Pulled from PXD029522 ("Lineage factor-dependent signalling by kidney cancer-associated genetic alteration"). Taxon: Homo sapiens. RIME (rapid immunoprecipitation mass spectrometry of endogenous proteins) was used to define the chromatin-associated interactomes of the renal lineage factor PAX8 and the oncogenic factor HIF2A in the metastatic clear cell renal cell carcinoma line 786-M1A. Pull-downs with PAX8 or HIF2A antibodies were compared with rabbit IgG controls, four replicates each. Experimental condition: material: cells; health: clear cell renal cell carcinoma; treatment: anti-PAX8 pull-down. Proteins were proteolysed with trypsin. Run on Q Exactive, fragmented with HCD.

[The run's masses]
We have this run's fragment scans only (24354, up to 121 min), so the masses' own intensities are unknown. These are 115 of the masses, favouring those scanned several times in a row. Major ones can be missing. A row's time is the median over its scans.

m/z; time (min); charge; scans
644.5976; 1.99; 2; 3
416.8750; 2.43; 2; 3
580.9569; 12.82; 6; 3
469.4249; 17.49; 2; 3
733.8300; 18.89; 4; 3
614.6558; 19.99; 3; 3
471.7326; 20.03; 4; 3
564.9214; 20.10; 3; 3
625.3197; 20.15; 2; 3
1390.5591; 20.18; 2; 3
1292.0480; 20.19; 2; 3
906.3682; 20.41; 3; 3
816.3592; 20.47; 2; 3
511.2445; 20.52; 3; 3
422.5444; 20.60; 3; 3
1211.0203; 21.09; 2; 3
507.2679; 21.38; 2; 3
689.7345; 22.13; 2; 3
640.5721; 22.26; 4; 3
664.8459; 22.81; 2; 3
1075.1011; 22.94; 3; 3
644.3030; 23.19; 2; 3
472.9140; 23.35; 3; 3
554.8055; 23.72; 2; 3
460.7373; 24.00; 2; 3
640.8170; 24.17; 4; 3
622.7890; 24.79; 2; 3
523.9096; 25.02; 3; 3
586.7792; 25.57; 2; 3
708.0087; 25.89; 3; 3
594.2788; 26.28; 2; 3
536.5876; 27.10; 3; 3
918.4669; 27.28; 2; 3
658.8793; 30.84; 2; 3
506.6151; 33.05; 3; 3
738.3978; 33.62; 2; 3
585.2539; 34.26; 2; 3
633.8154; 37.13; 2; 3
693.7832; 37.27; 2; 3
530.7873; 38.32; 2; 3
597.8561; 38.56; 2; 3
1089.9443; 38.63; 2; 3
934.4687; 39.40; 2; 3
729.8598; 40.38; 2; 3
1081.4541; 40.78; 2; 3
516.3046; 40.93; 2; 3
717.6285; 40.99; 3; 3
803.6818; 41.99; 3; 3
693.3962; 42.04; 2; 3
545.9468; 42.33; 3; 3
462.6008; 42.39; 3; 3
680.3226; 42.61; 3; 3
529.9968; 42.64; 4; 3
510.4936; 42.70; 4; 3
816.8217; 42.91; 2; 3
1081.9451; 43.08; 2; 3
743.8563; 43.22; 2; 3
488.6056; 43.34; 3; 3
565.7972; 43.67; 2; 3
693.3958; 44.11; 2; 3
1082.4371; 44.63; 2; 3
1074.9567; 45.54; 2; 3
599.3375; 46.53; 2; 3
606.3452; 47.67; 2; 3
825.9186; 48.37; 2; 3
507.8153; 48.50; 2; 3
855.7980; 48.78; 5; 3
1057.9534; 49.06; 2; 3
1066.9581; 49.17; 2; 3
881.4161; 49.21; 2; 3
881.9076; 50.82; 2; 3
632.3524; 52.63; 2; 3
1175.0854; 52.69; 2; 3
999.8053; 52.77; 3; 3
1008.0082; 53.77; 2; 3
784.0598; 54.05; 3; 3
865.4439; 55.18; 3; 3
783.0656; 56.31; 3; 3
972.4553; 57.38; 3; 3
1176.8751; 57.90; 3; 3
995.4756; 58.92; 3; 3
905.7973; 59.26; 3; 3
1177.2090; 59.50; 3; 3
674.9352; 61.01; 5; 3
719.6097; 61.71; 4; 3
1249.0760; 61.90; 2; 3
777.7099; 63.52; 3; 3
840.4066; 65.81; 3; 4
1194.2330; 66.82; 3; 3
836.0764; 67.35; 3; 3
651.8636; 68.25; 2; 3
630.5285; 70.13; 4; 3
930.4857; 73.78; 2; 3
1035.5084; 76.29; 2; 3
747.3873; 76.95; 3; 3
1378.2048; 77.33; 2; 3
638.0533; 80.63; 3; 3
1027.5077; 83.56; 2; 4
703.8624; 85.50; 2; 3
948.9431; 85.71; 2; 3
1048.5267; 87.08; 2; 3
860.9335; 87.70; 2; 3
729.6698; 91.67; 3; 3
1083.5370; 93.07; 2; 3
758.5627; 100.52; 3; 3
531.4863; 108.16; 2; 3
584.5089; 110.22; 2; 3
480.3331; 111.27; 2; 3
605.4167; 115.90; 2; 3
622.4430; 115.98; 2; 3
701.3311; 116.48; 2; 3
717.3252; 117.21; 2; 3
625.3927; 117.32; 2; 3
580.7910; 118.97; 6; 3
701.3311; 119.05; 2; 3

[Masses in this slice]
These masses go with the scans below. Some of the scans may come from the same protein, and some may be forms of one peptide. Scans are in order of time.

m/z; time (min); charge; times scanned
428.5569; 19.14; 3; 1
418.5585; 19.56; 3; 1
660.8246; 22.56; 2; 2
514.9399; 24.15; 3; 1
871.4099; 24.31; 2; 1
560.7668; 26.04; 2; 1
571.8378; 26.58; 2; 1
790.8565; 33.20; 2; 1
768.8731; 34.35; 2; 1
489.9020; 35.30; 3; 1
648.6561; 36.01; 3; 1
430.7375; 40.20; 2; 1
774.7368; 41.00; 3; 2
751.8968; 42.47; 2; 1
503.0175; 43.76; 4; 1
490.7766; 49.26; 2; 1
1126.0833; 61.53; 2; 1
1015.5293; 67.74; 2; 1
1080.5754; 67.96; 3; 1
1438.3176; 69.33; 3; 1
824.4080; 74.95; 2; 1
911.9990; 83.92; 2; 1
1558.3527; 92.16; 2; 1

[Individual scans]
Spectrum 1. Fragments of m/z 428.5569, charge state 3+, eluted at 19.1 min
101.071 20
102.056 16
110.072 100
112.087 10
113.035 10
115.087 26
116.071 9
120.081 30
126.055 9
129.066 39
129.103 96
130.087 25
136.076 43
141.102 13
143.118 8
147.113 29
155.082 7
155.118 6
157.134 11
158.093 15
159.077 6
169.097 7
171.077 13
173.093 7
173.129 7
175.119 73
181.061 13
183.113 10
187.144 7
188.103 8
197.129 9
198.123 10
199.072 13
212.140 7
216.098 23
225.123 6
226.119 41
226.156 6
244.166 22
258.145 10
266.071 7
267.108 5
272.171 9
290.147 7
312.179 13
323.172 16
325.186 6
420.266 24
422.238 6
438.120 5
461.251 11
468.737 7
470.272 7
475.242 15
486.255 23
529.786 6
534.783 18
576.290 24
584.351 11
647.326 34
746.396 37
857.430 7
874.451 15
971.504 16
Ranking:
  TNPPQVATYHR (99%)
Assignments: [(101.071, "immonium Q"), (110.072, "immonium H"), (112.087, "immonium R-NH3"), (136.076, "immonium Y"), (155.082, "int. AT-H2O"), (158.093, "y1-NH3+"), (173.093, "int. AT"), (175.119, "y1+"), (188.103, "a2+"), (198.123, "int. PQ-CO"), (199.072, "b2-NH3+"), (216.098, "b2+"), (226.119, "int. PQ"), (312.179, "y2+"), (323.172, "int. PPQ"), (325.186, "int. PQV"), (422.238, "int. PPQV"), (475.242, "y3+"), (486.255, "y8++"), (534.783, "y9++"), (576.290, "y4+"), (647.326, "y5+"), (746.396, "y6+"), (857.430, "y7-NH3+"), (874.451, "y7+"), (971.504, "y8+")]

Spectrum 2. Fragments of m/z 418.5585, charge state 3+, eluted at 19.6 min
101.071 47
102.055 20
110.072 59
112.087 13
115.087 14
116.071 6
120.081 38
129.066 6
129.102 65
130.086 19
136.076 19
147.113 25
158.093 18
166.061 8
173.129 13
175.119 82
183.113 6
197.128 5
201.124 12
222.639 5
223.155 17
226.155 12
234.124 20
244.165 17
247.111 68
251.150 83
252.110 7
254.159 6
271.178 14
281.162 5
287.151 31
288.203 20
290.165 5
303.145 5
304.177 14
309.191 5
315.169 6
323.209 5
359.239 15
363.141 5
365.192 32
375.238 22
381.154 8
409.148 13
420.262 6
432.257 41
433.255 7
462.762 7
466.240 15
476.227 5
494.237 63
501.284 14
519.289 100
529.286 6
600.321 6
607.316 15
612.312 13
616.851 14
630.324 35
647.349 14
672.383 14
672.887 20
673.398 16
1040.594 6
Ranking:
  LHNELQSGSLR (99%)
Assignments: [(101.071, "immonium Q"), (102.055, "immonium E"), (110.072, "immonium H"), (112.087, "immonium R-NH3"), (158.093, "y1-NH3+"), (173.129, "int. SL-CO"), (175.119, "y1+"), (183.113, "int. SL-H2O"), (201.124, "int. SL"), (223.155, "a2+"), (251.150, "b2+"), (252.110, "int. HN"), (271.178, "y2-NH3+"), (288.203, "y2+"), (315.169, "y6-H2O++"), (363.141, "int. HNE-H2O"), (365.192, "b3+"), (375.238, "y3+"), (381.154, "int. HNE"), (432.257, "y4+"), (466.240, "a4+"), (476.227, "b4-H2O+"), (494.237, "b4+"), (501.284, "y5-H2O+"), (519.289, "y5+"), (607.316, "b5+"), (630.324, "y6-NH3+"), (647.349, "y6+")]

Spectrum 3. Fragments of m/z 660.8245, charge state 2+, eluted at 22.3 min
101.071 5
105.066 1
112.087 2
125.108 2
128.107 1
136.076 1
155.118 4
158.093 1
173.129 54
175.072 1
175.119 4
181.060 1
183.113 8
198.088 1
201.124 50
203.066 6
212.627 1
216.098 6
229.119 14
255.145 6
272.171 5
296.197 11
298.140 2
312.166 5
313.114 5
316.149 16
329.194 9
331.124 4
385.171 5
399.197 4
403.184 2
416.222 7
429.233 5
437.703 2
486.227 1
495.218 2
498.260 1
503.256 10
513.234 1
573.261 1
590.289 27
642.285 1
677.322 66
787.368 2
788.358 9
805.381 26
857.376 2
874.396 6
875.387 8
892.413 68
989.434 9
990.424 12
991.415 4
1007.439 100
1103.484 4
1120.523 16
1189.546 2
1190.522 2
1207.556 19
Ranking:
  LSIDSQSSSSGPR (99%)
Assignments: [(101.071, "immonium Q"), (112.087, "immonium R-NH3"), (158.093, "y1-NH3+"), (173.129, "a2+"), (175.072, "int. SS"), (175.119, "y1+"), (183.113, "b2-H2O+"), (198.088, "int. SQ-H2O"), (201.124, "b2+"), (203.066, "int. DS"), (216.098, "int. SQ"), (229.119, "int. ID"), (255.145, "y2-NH3+"), (272.171, "y2+"), (296.197, "b3-H2O+"), (298.140, "int. SID-H2O"), (312.166, "y3-NH3+"), (313.114, "int. DSQ-H2O"), (316.149, "int. SID"), (329.194, "y3+"), (331.124, "int. DSQ"), (399.197, "y4-NH3+"), (403.184, "int. SIDS"), (416.222, "y4+"), (429.233, "b4+"), (437.703, "y9-H2O++"), (486.227, "y5-NH3+"), (495.218, "y10-H2O++"), (498.260, "b5-H2O+"), (503.256, "y5+"), (573.261, "y6-NH3+"), (590.289, "y6+"), (677.322, "y7+"), (787.368, "y8-H2O+"), (788.358, "y8-NH3+"), (805.381, "y8+"), (874.396, "y9-H2O+"), (875.387, "y9-NH3+"), (892.413, "y9+"), (989.434, "y10-H2O+"), (1007.439, "y10+"), (1120.523, "y11+"), (1189.546, "y12-H2O+"), (1190.522, "y12-NH3+"), (1207.556, "y12+")]

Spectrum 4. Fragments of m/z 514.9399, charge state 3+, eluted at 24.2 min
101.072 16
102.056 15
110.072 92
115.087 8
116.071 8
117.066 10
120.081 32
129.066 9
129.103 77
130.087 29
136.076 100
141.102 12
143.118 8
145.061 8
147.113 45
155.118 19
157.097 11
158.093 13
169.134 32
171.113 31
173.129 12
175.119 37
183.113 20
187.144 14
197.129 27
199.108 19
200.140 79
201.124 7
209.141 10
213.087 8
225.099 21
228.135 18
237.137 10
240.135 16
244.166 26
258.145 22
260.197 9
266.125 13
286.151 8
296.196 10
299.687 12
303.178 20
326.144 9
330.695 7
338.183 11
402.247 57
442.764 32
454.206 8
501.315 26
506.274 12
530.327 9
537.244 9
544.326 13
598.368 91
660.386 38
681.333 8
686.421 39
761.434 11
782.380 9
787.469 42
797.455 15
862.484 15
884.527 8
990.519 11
Ranking:
  NLSTHQTYPVVAGR (99%)
Assignments: [(101.072, "immonium Q"), (110.072, "immonium H"), (129.066, "int. AG"), (136.076, "immonium Y"), (143.118, "int. VA-CO"), (158.093, "y1-NH3+"), (169.134, "int. PV-CO"), (171.113, "int. VA"), (173.129, "int. LS-CO"), (175.119, "y1+"), (183.113, "int. LS-H2O"), (197.129, "int. PV"), (200.140, "a2+"), (201.124, "int. LS"), (228.135, "b2+"), (266.125, "int. HQ"), (286.151, "y3-NH3+"), (296.196, "int. PVV"), (299.687, "y6++"), (303.178, "y3+"), (326.144, "int. STH"), (402.247, "y4+"), (454.206, "int. STHQ"), (501.315, "y5+"), (598.368, "y6+"), (681.333, "b6+"), (761.434, "y7+"), (782.380, "b7+"), (862.484, "y8+")]

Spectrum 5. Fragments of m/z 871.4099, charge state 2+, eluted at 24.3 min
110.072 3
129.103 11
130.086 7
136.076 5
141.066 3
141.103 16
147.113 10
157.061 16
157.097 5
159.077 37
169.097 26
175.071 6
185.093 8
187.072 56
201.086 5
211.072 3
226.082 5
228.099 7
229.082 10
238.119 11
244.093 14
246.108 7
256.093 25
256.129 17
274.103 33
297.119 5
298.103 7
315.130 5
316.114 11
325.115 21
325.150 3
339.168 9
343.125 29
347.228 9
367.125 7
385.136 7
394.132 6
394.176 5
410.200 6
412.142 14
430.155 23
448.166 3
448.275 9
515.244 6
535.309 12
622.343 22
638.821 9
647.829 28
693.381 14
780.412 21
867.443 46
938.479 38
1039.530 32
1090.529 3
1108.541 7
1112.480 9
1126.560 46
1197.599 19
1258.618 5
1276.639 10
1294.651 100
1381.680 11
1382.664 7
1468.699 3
Ranking:
  DASSSPASTASSASSTSLK (99%)
Assignments: [(129.103, "y1-H2O+"), (130.086, "y1-NH3+"), (141.103, "int. PA-CO"), (147.113, "y1+"), (157.061, "int. SS-H2O"), (157.097, "int. SP-CO"), (159.077, "a2+"), (169.097, "int. PA"), (175.071, "int. SS"), (185.093, "int. SP"), (187.072, "b2+"), (238.119, "int. SPA-H2O"), (246.108, "a3+"), (256.093, "b3-H2O+"), (256.129, "int. SPA"), (274.103, "b3+"), (343.125, "b4-H2O+"), (347.228, "y3+"), (430.155, "b5-H2O+"), (448.166, "b5+"), (448.275, "y4+"), (515.244, "int. PASTAS"), (535.309, "y5+"), (622.343, "y6+"), (638.821, "y14-H2O++"), (647.829, "y14++"), (693.381, "y7+"), (780.412, "y8+"), (867.443, "y9+"), (938.479, "y10+"), (1039.530, "y11+"), (1108.541, "y12-H2O+"), (1126.560, "y12+"), (1197.599, "y13+"), (1276.639, "y14-H2O+"), (1294.651, "y14+"), (1381.680, "y15+")]

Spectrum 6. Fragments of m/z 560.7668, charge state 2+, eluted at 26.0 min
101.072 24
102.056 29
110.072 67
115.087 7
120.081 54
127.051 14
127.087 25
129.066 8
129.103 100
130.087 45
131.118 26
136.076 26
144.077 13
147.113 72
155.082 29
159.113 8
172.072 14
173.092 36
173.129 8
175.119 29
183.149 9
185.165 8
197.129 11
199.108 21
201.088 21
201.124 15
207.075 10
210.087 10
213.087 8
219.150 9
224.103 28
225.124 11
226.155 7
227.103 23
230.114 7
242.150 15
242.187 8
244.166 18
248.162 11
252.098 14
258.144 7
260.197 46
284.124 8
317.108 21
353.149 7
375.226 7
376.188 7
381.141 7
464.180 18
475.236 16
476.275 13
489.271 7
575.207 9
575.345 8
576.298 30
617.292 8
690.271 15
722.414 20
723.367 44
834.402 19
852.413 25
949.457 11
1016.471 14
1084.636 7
Ranking:
  NGPEFSNDIK (99%)
Assignments: [(102.056, "immonium E"), (120.081, "immonium F"), (129.103, "y1-H2O+"), (130.087, "y1-NH3+"), (144.077, "a2+"), (147.113, "y1+"), (172.072, "b2+"), (242.187, "y2-H2O+"), (252.098, "b3-NH3+"), (260.197, "y2+"), (284.124, "int. GPE"), (317.108, "int. SND"), (375.226, "y3+"), (381.141, "b4-NH3+"), (464.180, "int. FSND"), (475.236, "y8++"), (489.271, "y4+"), (576.298, "y5+"), (690.271, "int. PEFSND"), (723.367, "y6+"), (834.402, "y7-H2O+"), (852.413, "y7+"), (949.457, "y8+")]

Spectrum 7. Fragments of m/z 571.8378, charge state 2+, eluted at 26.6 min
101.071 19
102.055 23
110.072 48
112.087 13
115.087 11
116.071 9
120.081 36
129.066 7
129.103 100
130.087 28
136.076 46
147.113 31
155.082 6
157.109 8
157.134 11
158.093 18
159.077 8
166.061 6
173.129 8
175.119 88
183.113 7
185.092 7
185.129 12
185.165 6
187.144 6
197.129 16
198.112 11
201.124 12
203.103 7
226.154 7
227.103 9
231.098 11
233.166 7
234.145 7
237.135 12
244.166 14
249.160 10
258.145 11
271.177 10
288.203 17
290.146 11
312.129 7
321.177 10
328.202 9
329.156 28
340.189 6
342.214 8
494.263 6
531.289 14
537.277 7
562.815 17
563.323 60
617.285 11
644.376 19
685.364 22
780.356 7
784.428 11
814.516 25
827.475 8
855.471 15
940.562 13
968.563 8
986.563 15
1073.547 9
Ranking:
  RGDAATIVALR (99%)
Assignments: [(112.087, "immonium R-NH3"), (157.109, "y1-H2O+"), (158.093, "y1-NH3+"), (175.119, "y1+"), (271.177, "y2-NH3+"), (288.203, "y2+"), (312.129, "b3-NH3+"), (329.156, "b3+"), (342.214, "y3-NH3+"), (563.323, "p-NH3++"), (685.364, "b7+"), (784.428, "b8+"), (814.516, "y8+"), (827.475, "a9+"), (855.471, "b9+"), (940.562, "a10+"), (968.563, "b10+"), (986.563, "y10+")]

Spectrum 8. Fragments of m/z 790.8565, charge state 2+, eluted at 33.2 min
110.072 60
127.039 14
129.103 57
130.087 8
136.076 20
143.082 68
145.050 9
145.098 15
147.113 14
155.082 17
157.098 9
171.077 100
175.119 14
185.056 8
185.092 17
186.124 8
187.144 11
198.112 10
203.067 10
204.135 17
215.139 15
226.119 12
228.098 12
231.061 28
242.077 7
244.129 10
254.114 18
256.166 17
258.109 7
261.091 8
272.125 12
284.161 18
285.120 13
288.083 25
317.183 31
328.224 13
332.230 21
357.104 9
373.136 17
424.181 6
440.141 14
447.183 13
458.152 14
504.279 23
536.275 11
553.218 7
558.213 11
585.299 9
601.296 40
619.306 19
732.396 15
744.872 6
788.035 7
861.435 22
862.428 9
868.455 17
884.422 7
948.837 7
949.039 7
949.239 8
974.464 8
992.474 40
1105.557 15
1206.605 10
Ranking:
  DDGSTLMEIDGDKGK (90%)
Assignments: [(129.103, "y1-H2O+"), (130.087, "y1-NH3+"), (147.113, "y1+"), (186.124, "y2-H2O+"), (203.067, "a2+"), (204.135, "y2+"), (231.061, "b2+"), (288.083, "b3+"), (332.230, "y3+"), (357.104, "b4-H2O+"), (458.152, "b5-H2O+"), (504.279, "y5+"), (601.296, "y6-H2O+"), (619.306, "y6+"), (732.396, "y7+"), (861.435, "y8+"), (974.464, "y9-H2O+"), (992.474, "y9+"), (1105.557, "y10+"), (1206.605, "y11+")]

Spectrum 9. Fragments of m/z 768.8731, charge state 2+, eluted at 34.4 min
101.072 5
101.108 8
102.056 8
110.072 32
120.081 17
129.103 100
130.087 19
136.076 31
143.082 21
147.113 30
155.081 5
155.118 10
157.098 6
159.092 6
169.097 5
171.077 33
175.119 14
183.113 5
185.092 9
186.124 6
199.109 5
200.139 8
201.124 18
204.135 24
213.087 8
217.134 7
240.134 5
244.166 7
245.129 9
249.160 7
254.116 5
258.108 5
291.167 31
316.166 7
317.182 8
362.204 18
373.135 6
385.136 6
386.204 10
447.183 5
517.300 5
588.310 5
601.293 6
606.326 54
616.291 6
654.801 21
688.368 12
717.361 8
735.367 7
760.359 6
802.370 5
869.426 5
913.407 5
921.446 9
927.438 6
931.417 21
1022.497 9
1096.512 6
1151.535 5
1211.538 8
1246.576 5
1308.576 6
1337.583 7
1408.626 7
Ranking:
  KAADETWEPFASGK (99%)
Assignments: [(101.108, "a1+"), (102.056, "immonium E"), (120.081, "immonium F"), (129.103, "y1-H2O+"), (130.087, "y1-NH3+"), (143.082, "int. AA"), (147.113, "y1+"), (159.092, "immonium W"), (183.113, "b2-NH3+"), (186.124, "y2-H2O+"), (200.139, "b2+"), (204.135, "y2+"), (217.134, "int. PF-CO"), (245.129, "int. PF"), (258.108, "int. AAD"), (291.167, "y3+"), (316.166, "int. PFA"), (362.204, "y4+"), (386.204, "b4+"), (588.310, "y6-H2O+"), (606.326, "y6+"), (616.291, "b6+"), (717.361, "y7-H2O+"), (735.367, "y7+"), (760.359, "p-NH3++"), (802.370, "b7+"), (913.407, "b8-H2O+"), (921.446, "y8+"), (931.417, "b8+"), (1022.497, "y9+"), (1151.535, "y10+"), (1246.576, "b11+"), (1408.626, "y13+")]

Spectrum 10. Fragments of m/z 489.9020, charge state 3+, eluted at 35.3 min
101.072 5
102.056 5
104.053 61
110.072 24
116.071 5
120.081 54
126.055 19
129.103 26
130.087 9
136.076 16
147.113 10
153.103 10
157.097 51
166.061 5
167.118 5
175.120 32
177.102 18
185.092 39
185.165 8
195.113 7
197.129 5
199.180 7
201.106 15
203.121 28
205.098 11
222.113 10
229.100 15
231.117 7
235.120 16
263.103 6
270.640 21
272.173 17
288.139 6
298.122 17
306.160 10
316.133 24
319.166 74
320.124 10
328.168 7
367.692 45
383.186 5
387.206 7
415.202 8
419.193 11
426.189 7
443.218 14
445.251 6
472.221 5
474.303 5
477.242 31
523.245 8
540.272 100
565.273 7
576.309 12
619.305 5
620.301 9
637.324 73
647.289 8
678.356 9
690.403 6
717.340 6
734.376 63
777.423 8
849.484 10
Ranking:
  SPMVGFDPPPHMR (99%)
Assignments: [(104.053, "immonium M"), (110.072, "immonium H"), (120.081, "immonium F"), (157.097, "a2+"), (167.118, "int. PP-CO"), (175.120, "y1+"), (177.102, "int. GF-CO"), (185.092, "b2+"), (195.113, "int. PP"), (201.106, "int. PM-CO"), (203.121, "int. MV-CO"), (205.098, "int. GF"), (222.113, "y3++"), (229.100, "int. PM"), (231.117, "int. MV"), (235.120, "int. PH"), (263.103, "int. FD"), (270.640, "y4++"), (288.139, "a3+"), (298.122, "b3-H2O+"), (306.160, "y2+"), (316.133, "b3+"), (319.166, "y5++"), (320.124, "int. GFD"), (328.168, "int. PMV"), (367.692, "y6++"), (387.206, "a4+"), (415.202, "b4+"), (419.193, "int. VGFD"), (426.189, "y3-NH3+"), (443.218, "y3+"), (472.221, "b5+"), (523.245, "y4-NH3+"), (540.272, "y4+"), (620.301, "y5-NH3+"), (637.324, "y5+"), (647.289, "b12++"), (734.376, "y6+")]

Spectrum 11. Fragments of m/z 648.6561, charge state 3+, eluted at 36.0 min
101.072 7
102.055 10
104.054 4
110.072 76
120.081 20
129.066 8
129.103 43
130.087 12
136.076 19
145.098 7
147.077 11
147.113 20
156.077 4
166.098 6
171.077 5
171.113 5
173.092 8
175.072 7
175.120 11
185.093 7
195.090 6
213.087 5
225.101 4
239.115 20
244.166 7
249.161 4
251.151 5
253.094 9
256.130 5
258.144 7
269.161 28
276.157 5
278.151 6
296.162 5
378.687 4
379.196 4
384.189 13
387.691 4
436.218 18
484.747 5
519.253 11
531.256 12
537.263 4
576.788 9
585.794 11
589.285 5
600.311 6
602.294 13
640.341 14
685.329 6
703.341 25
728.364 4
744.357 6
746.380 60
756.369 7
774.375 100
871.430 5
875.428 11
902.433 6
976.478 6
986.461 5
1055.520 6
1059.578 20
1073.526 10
Ranking:
  SSTSRPSAPPTTATAFDHL (99%)
Assignments: [(110.072, "immonium H"), (120.081, "immonium F"), (145.098, "int. TA-CO"), (147.077, "a2+"), (173.092, "int. TA"), (175.072, "b2+"), (185.093, "int. PS"), (225.101, "int. DH-CO"), (251.151, "y2-H2O+"), (253.094, "int. DH"), (256.130, "int. PSA"), (269.161, "y2+"), (278.151, "int. PPT-H2O"), (296.162, "int. PPT"), (378.687, "b8-H2O++"), (384.189, "y3+"), (387.691, "b8++"), (436.218, "b9++"), (484.747, "b10++"), (519.253, "b5+"), (531.256, "y4+"), (537.263, "y10++"), (576.788, "b12-H2O++"), (585.794, "b12++"), (602.294, "y5+"), (685.329, "b7-H2O+"), (703.341, "b7+"), (746.380, "a8+"), (756.369, "b8-H2O+"), (774.375, "b8+"), (871.430, "b9+"), (875.428, "y8+"), (976.478, "y9+"), (1055.520, "y10-H2O+"), (1073.526, "y10+")]

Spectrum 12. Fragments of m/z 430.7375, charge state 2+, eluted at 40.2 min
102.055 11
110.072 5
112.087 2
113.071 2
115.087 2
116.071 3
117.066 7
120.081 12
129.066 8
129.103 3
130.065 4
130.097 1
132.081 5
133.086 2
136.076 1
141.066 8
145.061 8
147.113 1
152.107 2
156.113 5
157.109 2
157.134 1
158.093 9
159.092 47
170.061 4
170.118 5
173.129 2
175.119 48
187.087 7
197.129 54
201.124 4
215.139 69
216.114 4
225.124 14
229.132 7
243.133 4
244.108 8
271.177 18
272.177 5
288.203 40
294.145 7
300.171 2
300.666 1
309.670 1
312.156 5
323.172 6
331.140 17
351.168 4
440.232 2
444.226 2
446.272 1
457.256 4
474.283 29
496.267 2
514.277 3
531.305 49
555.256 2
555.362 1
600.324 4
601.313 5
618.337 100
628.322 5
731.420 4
Ranking:
  ELSGWLR (99%)
Assignments: [(102.055, "a1+"), (112.087, "immonium R-NH3"), (117.066, "int. SG-CO"), (145.061, "int. SG"), (157.109, "y1-H2O+"), (158.093, "y1-NH3+"), (159.092, "immonium W"), (173.129, "int. LS-CO"), (175.119, "y1+"), (201.124, "int. LS"), (215.139, "a2+"), (216.114, "int. GW-CO"), (225.124, "b2-H2O+"), (243.133, "b2+"), (244.108, "int. GW"), (271.177, "y2-NH3+"), (272.177, "int. WL-CO"), (288.203, "y2+"), (300.171, "int. WL"), (300.666, "y5-H2O++"), (309.670, "y5++"), (312.156, "b3-H2O+"), (331.140, "int. SGW"), (444.226, "int. LSGW"), (457.256, "y3-NH3+"), (474.283, "y3+"), (514.277, "y4-NH3+"), (531.305, "y4+"), (555.256, "b5-H2O+"), (600.324, "y5-H2O+"), (601.313, "y5-NH3+"), (618.337, "y5+"), (731.420, "y6+")]

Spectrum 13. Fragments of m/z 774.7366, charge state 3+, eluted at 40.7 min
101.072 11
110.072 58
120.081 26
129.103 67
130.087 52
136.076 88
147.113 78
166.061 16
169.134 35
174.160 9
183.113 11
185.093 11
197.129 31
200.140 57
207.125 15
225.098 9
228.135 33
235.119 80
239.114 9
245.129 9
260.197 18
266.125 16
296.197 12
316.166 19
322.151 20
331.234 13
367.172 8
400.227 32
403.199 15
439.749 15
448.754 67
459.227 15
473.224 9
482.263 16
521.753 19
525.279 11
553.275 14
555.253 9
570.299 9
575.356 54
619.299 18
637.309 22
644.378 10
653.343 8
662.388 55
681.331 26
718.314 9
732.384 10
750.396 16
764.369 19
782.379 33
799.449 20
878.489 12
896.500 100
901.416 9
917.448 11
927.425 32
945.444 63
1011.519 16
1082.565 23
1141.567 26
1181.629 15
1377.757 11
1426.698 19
Ranking:
  NLSTHQTYPVVADPHSPFAIK (99%)
Assignments: [(101.072, "immonium Q"), (110.072, "immonium H"), (120.081, "immonium F"), (129.103, "y1-H2O+"), (130.087, "y1-NH3+"), (136.076, "immonium Y"), (147.113, "y1+"), (169.134, "int. PV-CO"), (185.093, "int. SP"), (197.129, "int. PV"), (200.140, "a2+"), (207.125, "int. PH-CO"), (225.098, "int. HS"), (228.135, "b2+"), (235.119, "int. PH"), (239.114, "int. TH"), (245.129, "int. PF"), (260.197, "y2+"), (266.125, "int. HQ"), (296.197, "int. PVV"), (316.166, "int. PFA"), (322.151, "int. PHS"), (331.234, "y3+"), (367.172, "int. THQ"), (400.227, "y7++"), (403.199, "int. SPFA"), (439.749, "y8-H2O++"), (448.754, "y8++"), (473.224, "b8++"), (482.263, "int. PVVAD"), (521.753, "b9++"), (525.279, "a5+"), (553.275, "b5+"), (575.356, "y5+"), (637.309, "int. PHSPFA"), (644.378, "y6-H2O+"), (662.388, "y6+"), (681.331, "b6+"), (764.369, "b7-H2O+"), (782.379, "b7+"), (799.449, "y7+"), (878.489, "y8-H2O+"), (896.500, "y8+"), (917.448, "a8+"), (927.425, "b8-H2O+"), (945.444, "b8+"), (1011.519, "y9+"), (1082.565, "y10+"), (1141.567, "b10+"), (1181.629, "y11+"), (1377.757, "y13+"), (1426.698, "b13+")]

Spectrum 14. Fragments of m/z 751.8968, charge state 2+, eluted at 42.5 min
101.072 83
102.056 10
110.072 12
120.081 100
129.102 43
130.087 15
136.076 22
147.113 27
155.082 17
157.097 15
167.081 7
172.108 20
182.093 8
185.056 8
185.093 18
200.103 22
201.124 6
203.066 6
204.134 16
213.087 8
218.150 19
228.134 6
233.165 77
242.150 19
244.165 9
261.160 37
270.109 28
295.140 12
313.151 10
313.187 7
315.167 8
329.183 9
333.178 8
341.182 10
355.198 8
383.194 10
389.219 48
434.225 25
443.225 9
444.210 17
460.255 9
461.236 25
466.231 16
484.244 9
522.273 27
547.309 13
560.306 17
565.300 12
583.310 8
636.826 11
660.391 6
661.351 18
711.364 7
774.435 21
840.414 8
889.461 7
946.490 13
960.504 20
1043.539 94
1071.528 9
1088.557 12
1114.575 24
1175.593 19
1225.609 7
Ranking: no peptide assigned

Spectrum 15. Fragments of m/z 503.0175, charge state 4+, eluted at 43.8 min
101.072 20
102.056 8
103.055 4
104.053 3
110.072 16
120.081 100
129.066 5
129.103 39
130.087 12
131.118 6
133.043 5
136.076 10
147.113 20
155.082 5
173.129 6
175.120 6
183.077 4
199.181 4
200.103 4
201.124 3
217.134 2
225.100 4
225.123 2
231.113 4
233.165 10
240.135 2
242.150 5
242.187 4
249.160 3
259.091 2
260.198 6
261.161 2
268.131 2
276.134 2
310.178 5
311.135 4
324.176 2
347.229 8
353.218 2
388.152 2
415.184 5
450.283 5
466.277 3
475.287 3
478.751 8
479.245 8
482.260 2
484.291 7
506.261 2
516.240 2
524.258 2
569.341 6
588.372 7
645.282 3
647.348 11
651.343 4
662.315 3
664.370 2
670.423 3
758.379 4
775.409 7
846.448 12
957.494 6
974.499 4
Ranking:
  IKEEFQFLQAQYHSLK (99%)
Assignments: [(101.072, "immonium Q"), (102.056, "immonium E"), (110.072, "immonium H"), (120.081, "immonium F"), (129.103, "y1-H2O+"), (130.087, "y1-NH3+"), (136.076, "immonium Y"), (147.113, "y1+"), (173.129, "int. SL-CO"), (200.103, "int. QA"), (201.124, "int. SL"), (225.100, "int. HS"), (233.165, "int. FL-CO"), (242.150, "int. LQ"), (242.187, "b2+"), (259.091, "int. EE"), (260.198, "y2+"), (261.161, "int. FL"), (276.134, "int. FQ"), (324.176, "b5++"), (347.229, "y3+"), (353.218, "b3-H2O+"), (466.277, "y4-H2O+"), (478.751, "y8-H2O++"), (479.245, "y8-NH3++"), (482.260, "b4-H2O+"), (484.291, "y4+"), (647.348, "b5+"), (758.379, "b6-NH3+"), (775.409, "b6+"), (846.448, "y7+"), (957.494, "y8-NH3+"), (974.499, "y8+")]

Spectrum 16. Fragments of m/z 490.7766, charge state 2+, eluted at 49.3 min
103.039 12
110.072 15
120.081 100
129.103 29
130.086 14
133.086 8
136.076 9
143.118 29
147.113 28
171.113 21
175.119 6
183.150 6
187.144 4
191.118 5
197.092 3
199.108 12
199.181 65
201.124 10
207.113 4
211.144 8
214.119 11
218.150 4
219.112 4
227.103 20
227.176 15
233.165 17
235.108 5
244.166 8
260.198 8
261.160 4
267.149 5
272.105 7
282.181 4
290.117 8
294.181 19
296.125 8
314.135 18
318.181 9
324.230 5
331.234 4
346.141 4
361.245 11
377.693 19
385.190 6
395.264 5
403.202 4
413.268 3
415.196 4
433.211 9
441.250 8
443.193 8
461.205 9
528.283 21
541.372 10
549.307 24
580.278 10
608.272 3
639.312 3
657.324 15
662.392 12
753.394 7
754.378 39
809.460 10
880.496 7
Ranking:
  ILPESFFK (99%)
Assignments: [(120.081, "immonium F"), (129.103, "y1-H2O+"), (130.086, "y1-NH3+"), (147.113, "y1+"), (183.150, "int. LP-CO"), (199.108, "int. PE-CO"), (199.181, "a2+"), (207.113, "int. SF-CO"), (211.144, "int. LP"), (227.103, "int. PE"), (227.176, "b2+"), (235.108, "int. SF"), (294.181, "y2+"), (296.125, "int. PES-H2O"), (314.135, "int. PES"), (324.230, "b3+"), (377.693, "y6++"), (441.250, "y3+"), (461.205, "int. PESF"), (528.283, "y4+"), (608.272, "int. PESFF"), (639.312, "y5-H2O+"), (657.324, "y5+"), (754.378, "y6+")]

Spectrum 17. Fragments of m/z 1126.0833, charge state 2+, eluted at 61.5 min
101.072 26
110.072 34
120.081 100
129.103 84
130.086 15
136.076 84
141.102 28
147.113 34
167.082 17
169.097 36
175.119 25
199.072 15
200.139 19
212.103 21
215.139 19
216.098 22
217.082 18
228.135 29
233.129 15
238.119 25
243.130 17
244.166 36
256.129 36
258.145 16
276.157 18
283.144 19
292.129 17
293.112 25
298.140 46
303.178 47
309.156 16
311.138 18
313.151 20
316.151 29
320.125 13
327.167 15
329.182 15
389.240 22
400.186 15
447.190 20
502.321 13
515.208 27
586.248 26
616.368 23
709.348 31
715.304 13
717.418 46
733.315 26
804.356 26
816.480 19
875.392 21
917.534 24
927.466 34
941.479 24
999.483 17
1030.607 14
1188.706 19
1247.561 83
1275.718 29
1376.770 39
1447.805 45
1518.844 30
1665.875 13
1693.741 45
Ranking:
  APSAGSDFAATSGTLTVTNLLEK (99%)
Assignments: [(120.081, "immonium F"), (129.103, "y1-H2O+"), (130.086, "y1-NH3+"), (141.102, "a2+"), (147.113, "y1+"), (169.097, "b2+"), (215.139, "int. TL"), (216.098, "int. TN"), (228.135, "a3+"), (238.119, "b3-H2O+"), (256.129, "b3+"), (258.145, "y2-H2O+"), (276.157, "y2+"), (309.156, "b4-H2O+"), (313.151, "int. PSAG"), (327.167, "b4+"), (329.182, "int. TNL"), (389.240, "y3+"), (400.186, "int. PSAGS"), (502.321, "y4+"), (515.208, "int. PSAGSD"), (586.248, "b7+"), (616.368, "y5+"), (715.304, "b8-H2O+"), (717.418, "y6+"), (733.315, "b8+"), (804.356, "b9+"), (816.480, "y7+"), (875.392, "b10+"), (917.534, "y8+"), (1030.607, "y9+"), (1275.718, "y12+"), (1376.770, "y13+"), (1447.805, "y14+"), (1518.844, "y15+")]

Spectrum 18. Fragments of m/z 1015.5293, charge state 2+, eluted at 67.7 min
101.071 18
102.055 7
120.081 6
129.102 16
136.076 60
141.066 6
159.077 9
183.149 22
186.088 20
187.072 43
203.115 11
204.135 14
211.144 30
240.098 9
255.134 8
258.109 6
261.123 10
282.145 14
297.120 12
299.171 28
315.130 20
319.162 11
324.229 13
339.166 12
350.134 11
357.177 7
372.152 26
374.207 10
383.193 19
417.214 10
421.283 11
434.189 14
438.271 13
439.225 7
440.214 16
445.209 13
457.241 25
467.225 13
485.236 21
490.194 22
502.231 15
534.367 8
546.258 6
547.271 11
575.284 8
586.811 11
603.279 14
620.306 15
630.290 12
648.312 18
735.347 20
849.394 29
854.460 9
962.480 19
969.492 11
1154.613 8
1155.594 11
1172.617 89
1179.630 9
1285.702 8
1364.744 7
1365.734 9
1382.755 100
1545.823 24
Ranking:
  GEQGLYPLPLLNSTLDDGK (99%)
Assignments: [(101.071, "immonium Q"), (102.055, "immonium E"), (129.102, "y1-H2O+"), (136.076, "immonium Y"), (159.077, "a2+"), (183.149, "int. PL-CO"), (186.088, "int. QG"), (187.072, "b2+"), (204.135, "y2+"), (211.144, "int. PL"), (240.098, "int. EQ-H2O"), (258.109, "int. EQ"), (261.123, "int. YP"), (297.120, "b3-H2O+"), (299.171, "int. QGL"), (315.130, "b3+"), (319.162, "y3+"), (324.229, "int. LPL"), (372.152, "b4+"), (374.207, "int. LYP"), (421.283, "int. PLPL"), (434.189, "y4+"), (438.271, "int. PLLN"), (457.241, "a5+"), (467.225, "b5-H2O+"), (485.236, "b5+"), (534.367, "int. PLPLL"), (547.271, "y5+"), (586.811, "y11++"), (630.290, "b6-H2O+"), (735.347, "y7+"), (849.394, "y8+"), (962.480, "y9+"), (1154.613, "y11-H2O+"), (1155.594, "y11-NH3+"), (1172.617, "y11+"), (1285.702, "y12+"), (1365.734, "y13-NH3+"), (1545.823, "y14+")]

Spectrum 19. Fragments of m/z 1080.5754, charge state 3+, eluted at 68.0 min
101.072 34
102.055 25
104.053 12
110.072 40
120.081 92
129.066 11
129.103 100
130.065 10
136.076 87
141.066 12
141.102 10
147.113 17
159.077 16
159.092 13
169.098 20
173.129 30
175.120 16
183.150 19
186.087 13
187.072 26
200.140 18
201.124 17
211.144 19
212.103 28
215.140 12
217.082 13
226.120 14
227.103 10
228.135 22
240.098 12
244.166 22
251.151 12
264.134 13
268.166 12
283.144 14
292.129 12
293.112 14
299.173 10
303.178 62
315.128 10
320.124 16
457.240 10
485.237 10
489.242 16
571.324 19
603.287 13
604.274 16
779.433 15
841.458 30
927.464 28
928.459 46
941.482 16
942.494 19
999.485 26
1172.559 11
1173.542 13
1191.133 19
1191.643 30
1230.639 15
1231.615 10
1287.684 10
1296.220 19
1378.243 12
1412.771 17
Ranking:
  GEQGLYPLPLLNSTLDDGKATLTPSNTPLGR as its M+1 isotope (75%)
  other (25%)
Assignments: [(101.072, "immonium Q"), (102.055, "immonium E"), (136.076, "immonium Y"), (159.077, "a2+"), (175.120, "y1+"), (187.072, "b2+"), (268.166, "int. PLG"), (299.173, "int. QGL"), (315.128, "b3+"), (457.240, "a5+"), (485.237, "b5+"), (841.458, "y8+"), (942.494, "y9+"), (1191.133, "y23++"), (1191.643, "y23++ isotope"), (1287.684, "y25-NH3++"), (1296.220, "y25++"), (1412.771, "y14+")]

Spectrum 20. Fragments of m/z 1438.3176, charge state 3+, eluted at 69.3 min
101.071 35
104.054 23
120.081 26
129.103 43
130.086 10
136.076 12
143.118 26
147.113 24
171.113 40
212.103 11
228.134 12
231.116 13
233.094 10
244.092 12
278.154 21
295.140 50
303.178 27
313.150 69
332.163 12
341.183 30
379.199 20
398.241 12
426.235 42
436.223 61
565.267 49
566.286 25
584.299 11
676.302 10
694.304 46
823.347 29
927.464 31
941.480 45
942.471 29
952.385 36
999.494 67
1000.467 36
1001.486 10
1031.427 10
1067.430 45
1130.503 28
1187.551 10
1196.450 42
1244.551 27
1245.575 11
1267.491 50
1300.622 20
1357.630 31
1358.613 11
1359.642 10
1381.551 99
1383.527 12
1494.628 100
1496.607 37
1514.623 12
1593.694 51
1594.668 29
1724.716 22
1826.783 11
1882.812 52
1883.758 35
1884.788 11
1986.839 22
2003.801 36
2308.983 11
Ranking:
  VASTMTDGANTMIEHDDTLPSQLGTMVINAEDEEEEGTMK as its M+2 isotope (65%)
  VASTMTDGAN(deam)TMIEHDDTLPSQLGTMVINAEDEEEEGTMK as its M+1 isotope (25%)
Deamidation and a 13C precursor both add about 1 Da.
Assignments (first sequence): [(101.071, "immonium Q"), (104.054, "immonium M"), (129.103, "y1-H2O+"), (130.086, "y1-NH3+"), (143.118, "a2+"), (147.113, "y1+"), (171.113, "b2+"), (228.134, "int. IN"), (231.116, "int. MV"), (233.094, "int. TM"), (244.092, "int. DGA"), (278.154, "y2+"), (295.140, "int. PSQ-H2O"), (313.150, "int. PSQ"), (332.163, "int. TMV"), (341.183, "b4-H2O+"), (379.199, "y3+"), (398.241, "int. VINA"), (426.235, "int. LPSQ"), (436.223, "y4+"), (565.267, "y5+"), (676.302, "y6-H2O+"), (694.304, "y6+"), (823.347, "y7+"), (952.385, "y8+"), (1031.427, "b11-H2O+"), (1067.430, "y9+"), (1196.450, "y10+"), (1267.491, "y11+"), (1381.551, "y12+"), (1494.628, "y13+"), (1593.694, "y14+"), (1724.716, "y15+"), (1882.812, "y17+"), (1986.839, "b19-NH3+")]

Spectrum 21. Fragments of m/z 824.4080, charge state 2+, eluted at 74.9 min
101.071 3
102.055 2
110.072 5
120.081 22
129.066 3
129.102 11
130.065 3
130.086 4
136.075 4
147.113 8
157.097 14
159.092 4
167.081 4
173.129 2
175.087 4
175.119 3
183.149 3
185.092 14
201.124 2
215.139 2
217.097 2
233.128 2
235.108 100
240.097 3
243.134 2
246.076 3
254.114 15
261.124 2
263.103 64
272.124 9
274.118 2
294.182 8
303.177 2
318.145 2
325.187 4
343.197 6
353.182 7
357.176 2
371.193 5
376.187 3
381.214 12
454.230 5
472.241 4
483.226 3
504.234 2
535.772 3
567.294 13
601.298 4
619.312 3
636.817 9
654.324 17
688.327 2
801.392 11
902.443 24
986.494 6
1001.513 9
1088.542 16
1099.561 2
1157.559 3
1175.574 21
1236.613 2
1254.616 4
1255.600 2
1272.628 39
Ranking:
  DFLPSSVTFSWSFK (99%)
Assignments: [(120.081, "immonium F"), (129.102, "y1-H2O+"), (130.086, "y1-NH3+"), (147.113, "y1+"), (157.097, "int. PS-CO"), (159.092, "immonium W"), (167.081, "int. PS-H2O"), (173.129, "int. VT-CO"), (185.092, "int. PS"), (201.124, "int. VT"), (235.108, "a2+"), (254.114, "int. PSS-H2O"), (263.103, "b2+"), (272.124, "int. PSS"), (274.118, "int. SW"), (294.182, "y2+"), (371.193, "int. PSSV"), (376.187, "b3+"), (381.214, "y3+"), (472.241, "int. PSSVT"), (535.772, "y9-H2O++"), (567.294, "y4+"), (619.312, "int. PSSVTF"), (636.817, "y11++"), (654.324, "y5+"), (801.392, "y6+"), (902.443, "y7+"), (1001.513, "y8+"), (1088.542, "y9+"), (1157.559, "y10-H2O+"), (1175.574, "y10+"), (1254.616, "y11-H2O+"), (1255.600, "y11-NH3+"), (1272.628, "y11+")]

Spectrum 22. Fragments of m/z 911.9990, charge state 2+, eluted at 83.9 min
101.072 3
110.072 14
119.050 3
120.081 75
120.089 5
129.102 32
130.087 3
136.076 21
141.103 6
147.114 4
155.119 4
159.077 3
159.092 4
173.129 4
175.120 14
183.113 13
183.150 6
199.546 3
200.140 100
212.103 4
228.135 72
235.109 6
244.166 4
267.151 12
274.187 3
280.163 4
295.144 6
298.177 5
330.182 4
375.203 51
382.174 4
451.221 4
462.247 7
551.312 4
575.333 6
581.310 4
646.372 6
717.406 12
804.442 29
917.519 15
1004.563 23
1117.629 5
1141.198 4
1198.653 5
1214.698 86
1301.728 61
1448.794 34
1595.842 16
Ranking:
  NIFFSPLSLSAALGMVR (99%)
Assignments: [(120.081, "immonium F"), (159.077, "int. SA"), (175.120, "y1+"), (200.140, "a2+"), (228.135, "b2+"), (235.109, "int. FS"), (267.151, "int. FF-CO"), (274.187, "y2+"), (280.163, "int. SPL-H2O"), (295.144, "int. FF"), (298.177, "int. SPL"), (375.203, "b3+"), (382.174, "int. FFS"), (462.247, "y4+"), (575.333, "y5+"), (646.372, "y6+"), (717.406, "y7+"), (804.442, "y8+"), (917.519, "y9+"), (1004.563, "y10+"), (1117.629, "y11+"), (1214.698, "y12+"), (1301.728, "y13+"), (1448.794, "y14+"), (1595.842, "y15+")]

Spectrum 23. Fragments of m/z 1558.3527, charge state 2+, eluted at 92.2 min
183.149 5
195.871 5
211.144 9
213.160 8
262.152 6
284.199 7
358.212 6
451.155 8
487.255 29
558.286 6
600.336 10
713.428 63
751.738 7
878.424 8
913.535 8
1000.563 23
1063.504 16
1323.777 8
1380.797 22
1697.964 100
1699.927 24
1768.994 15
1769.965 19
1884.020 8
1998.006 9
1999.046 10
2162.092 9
Ranking:
  LVAAPLFELYDN(deam)APGYGPIISSLPQLLSR (80%)
  LVAAPLFELYDNAPGYGPIISSLPQLLSR as its M+1 isotope (5%)
Deamidation and a 13C precursor both add about 1 Da.
Assignments (first sequence): [(183.149, "int. PL-CO"), (211.144, "int. PL"), (213.160, "b2+"), (262.152, "y2+"), (284.199, "b3+"), (358.212, "y3-NH3+"), (487.255, "int. PLFE"), (600.336, "int. PLFEL"), (713.428, "y6+"), (913.535, "y8+"), (1000.563, "y9+"), (1323.777, "y12+"), (1380.797, "y13+"), (1697.964, "y16+"), (1768.994, "y17+"), (1884.020, "y18+"), (1999.046, "y19+"), (2162.092, "y20+")]

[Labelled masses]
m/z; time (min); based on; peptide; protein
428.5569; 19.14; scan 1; TNPPQVATYHR; RUNX1 (or a close relative)
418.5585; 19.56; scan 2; LHNELQSGSLR; RRP12
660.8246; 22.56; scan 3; LSIDSQSSSSGPR; PAX8
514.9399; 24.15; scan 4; NLSTHQTYPVVAGR; a variant or close relative of PAX8
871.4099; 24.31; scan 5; DASSSPASTASSASSTSLK; TLE1
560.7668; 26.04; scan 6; NGPEFSNDIK; TLE1
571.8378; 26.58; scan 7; RGDAATIVALR; NACC2
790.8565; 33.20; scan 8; DDGSTLMEIDGDKGK; ACTL6A
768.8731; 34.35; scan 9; KAADETWEPFASGK; TTR of Bos taurus, a contaminant
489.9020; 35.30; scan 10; SPMVGFDPPPHMR; TLE1
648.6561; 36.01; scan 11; SSTSRPSAPPTTATAFDHL; PAX8
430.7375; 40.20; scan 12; ELSGWLR; TJP2
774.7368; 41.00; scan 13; NLSTHQTYPVVADPHSPFAIK; PAX8
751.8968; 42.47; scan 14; unassigned; -
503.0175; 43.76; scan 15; IKEEFQFLQAQYHSLK; TLE1 (or a close relative)
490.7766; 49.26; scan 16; ILPESFFK; WWTR1
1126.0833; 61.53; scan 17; APSAGSDFAATSGTLTVTNLLEK; AFG2A
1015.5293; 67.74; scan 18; GEQGLYPLPLLNSTLDDGK; PAX8
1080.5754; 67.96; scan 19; GEQGLYPLPLLNSTLDDGKATLTPSNTPLGR as its M+1 isotope (uncertain); PAX8, if the peptide is right
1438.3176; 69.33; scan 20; VASTMTDGANTMIEHDDTLPSQLGTMVINAEDEEEEGTMK as its M+2 isotope (uncertain); STK4
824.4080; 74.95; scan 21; DFLPSSVTFSWSFK; -
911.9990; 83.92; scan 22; NIFFSPLSLSAALGMVR; SERPINB12
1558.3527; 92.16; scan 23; LVAAPLFELYDN(deam)APGYGPIISSLPQLLSR (uncertain); NUDT21

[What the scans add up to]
- Scans 3, 4, 11, 13 and 18: 5 peptides of Paired box protein Pax-8 (PAX8, Q06710) or of its close relatives. Scan 19 may belong here too.
- Scans 5, 6, 10 and 15: 4 peptides of Transducin-like enhancer protein 1 (TLE1, Q04724). These scans cover residues 29-44, 216-225, 282-300 and 416-428 of its 770 residues. 1 of the peptides could also come from a close relative.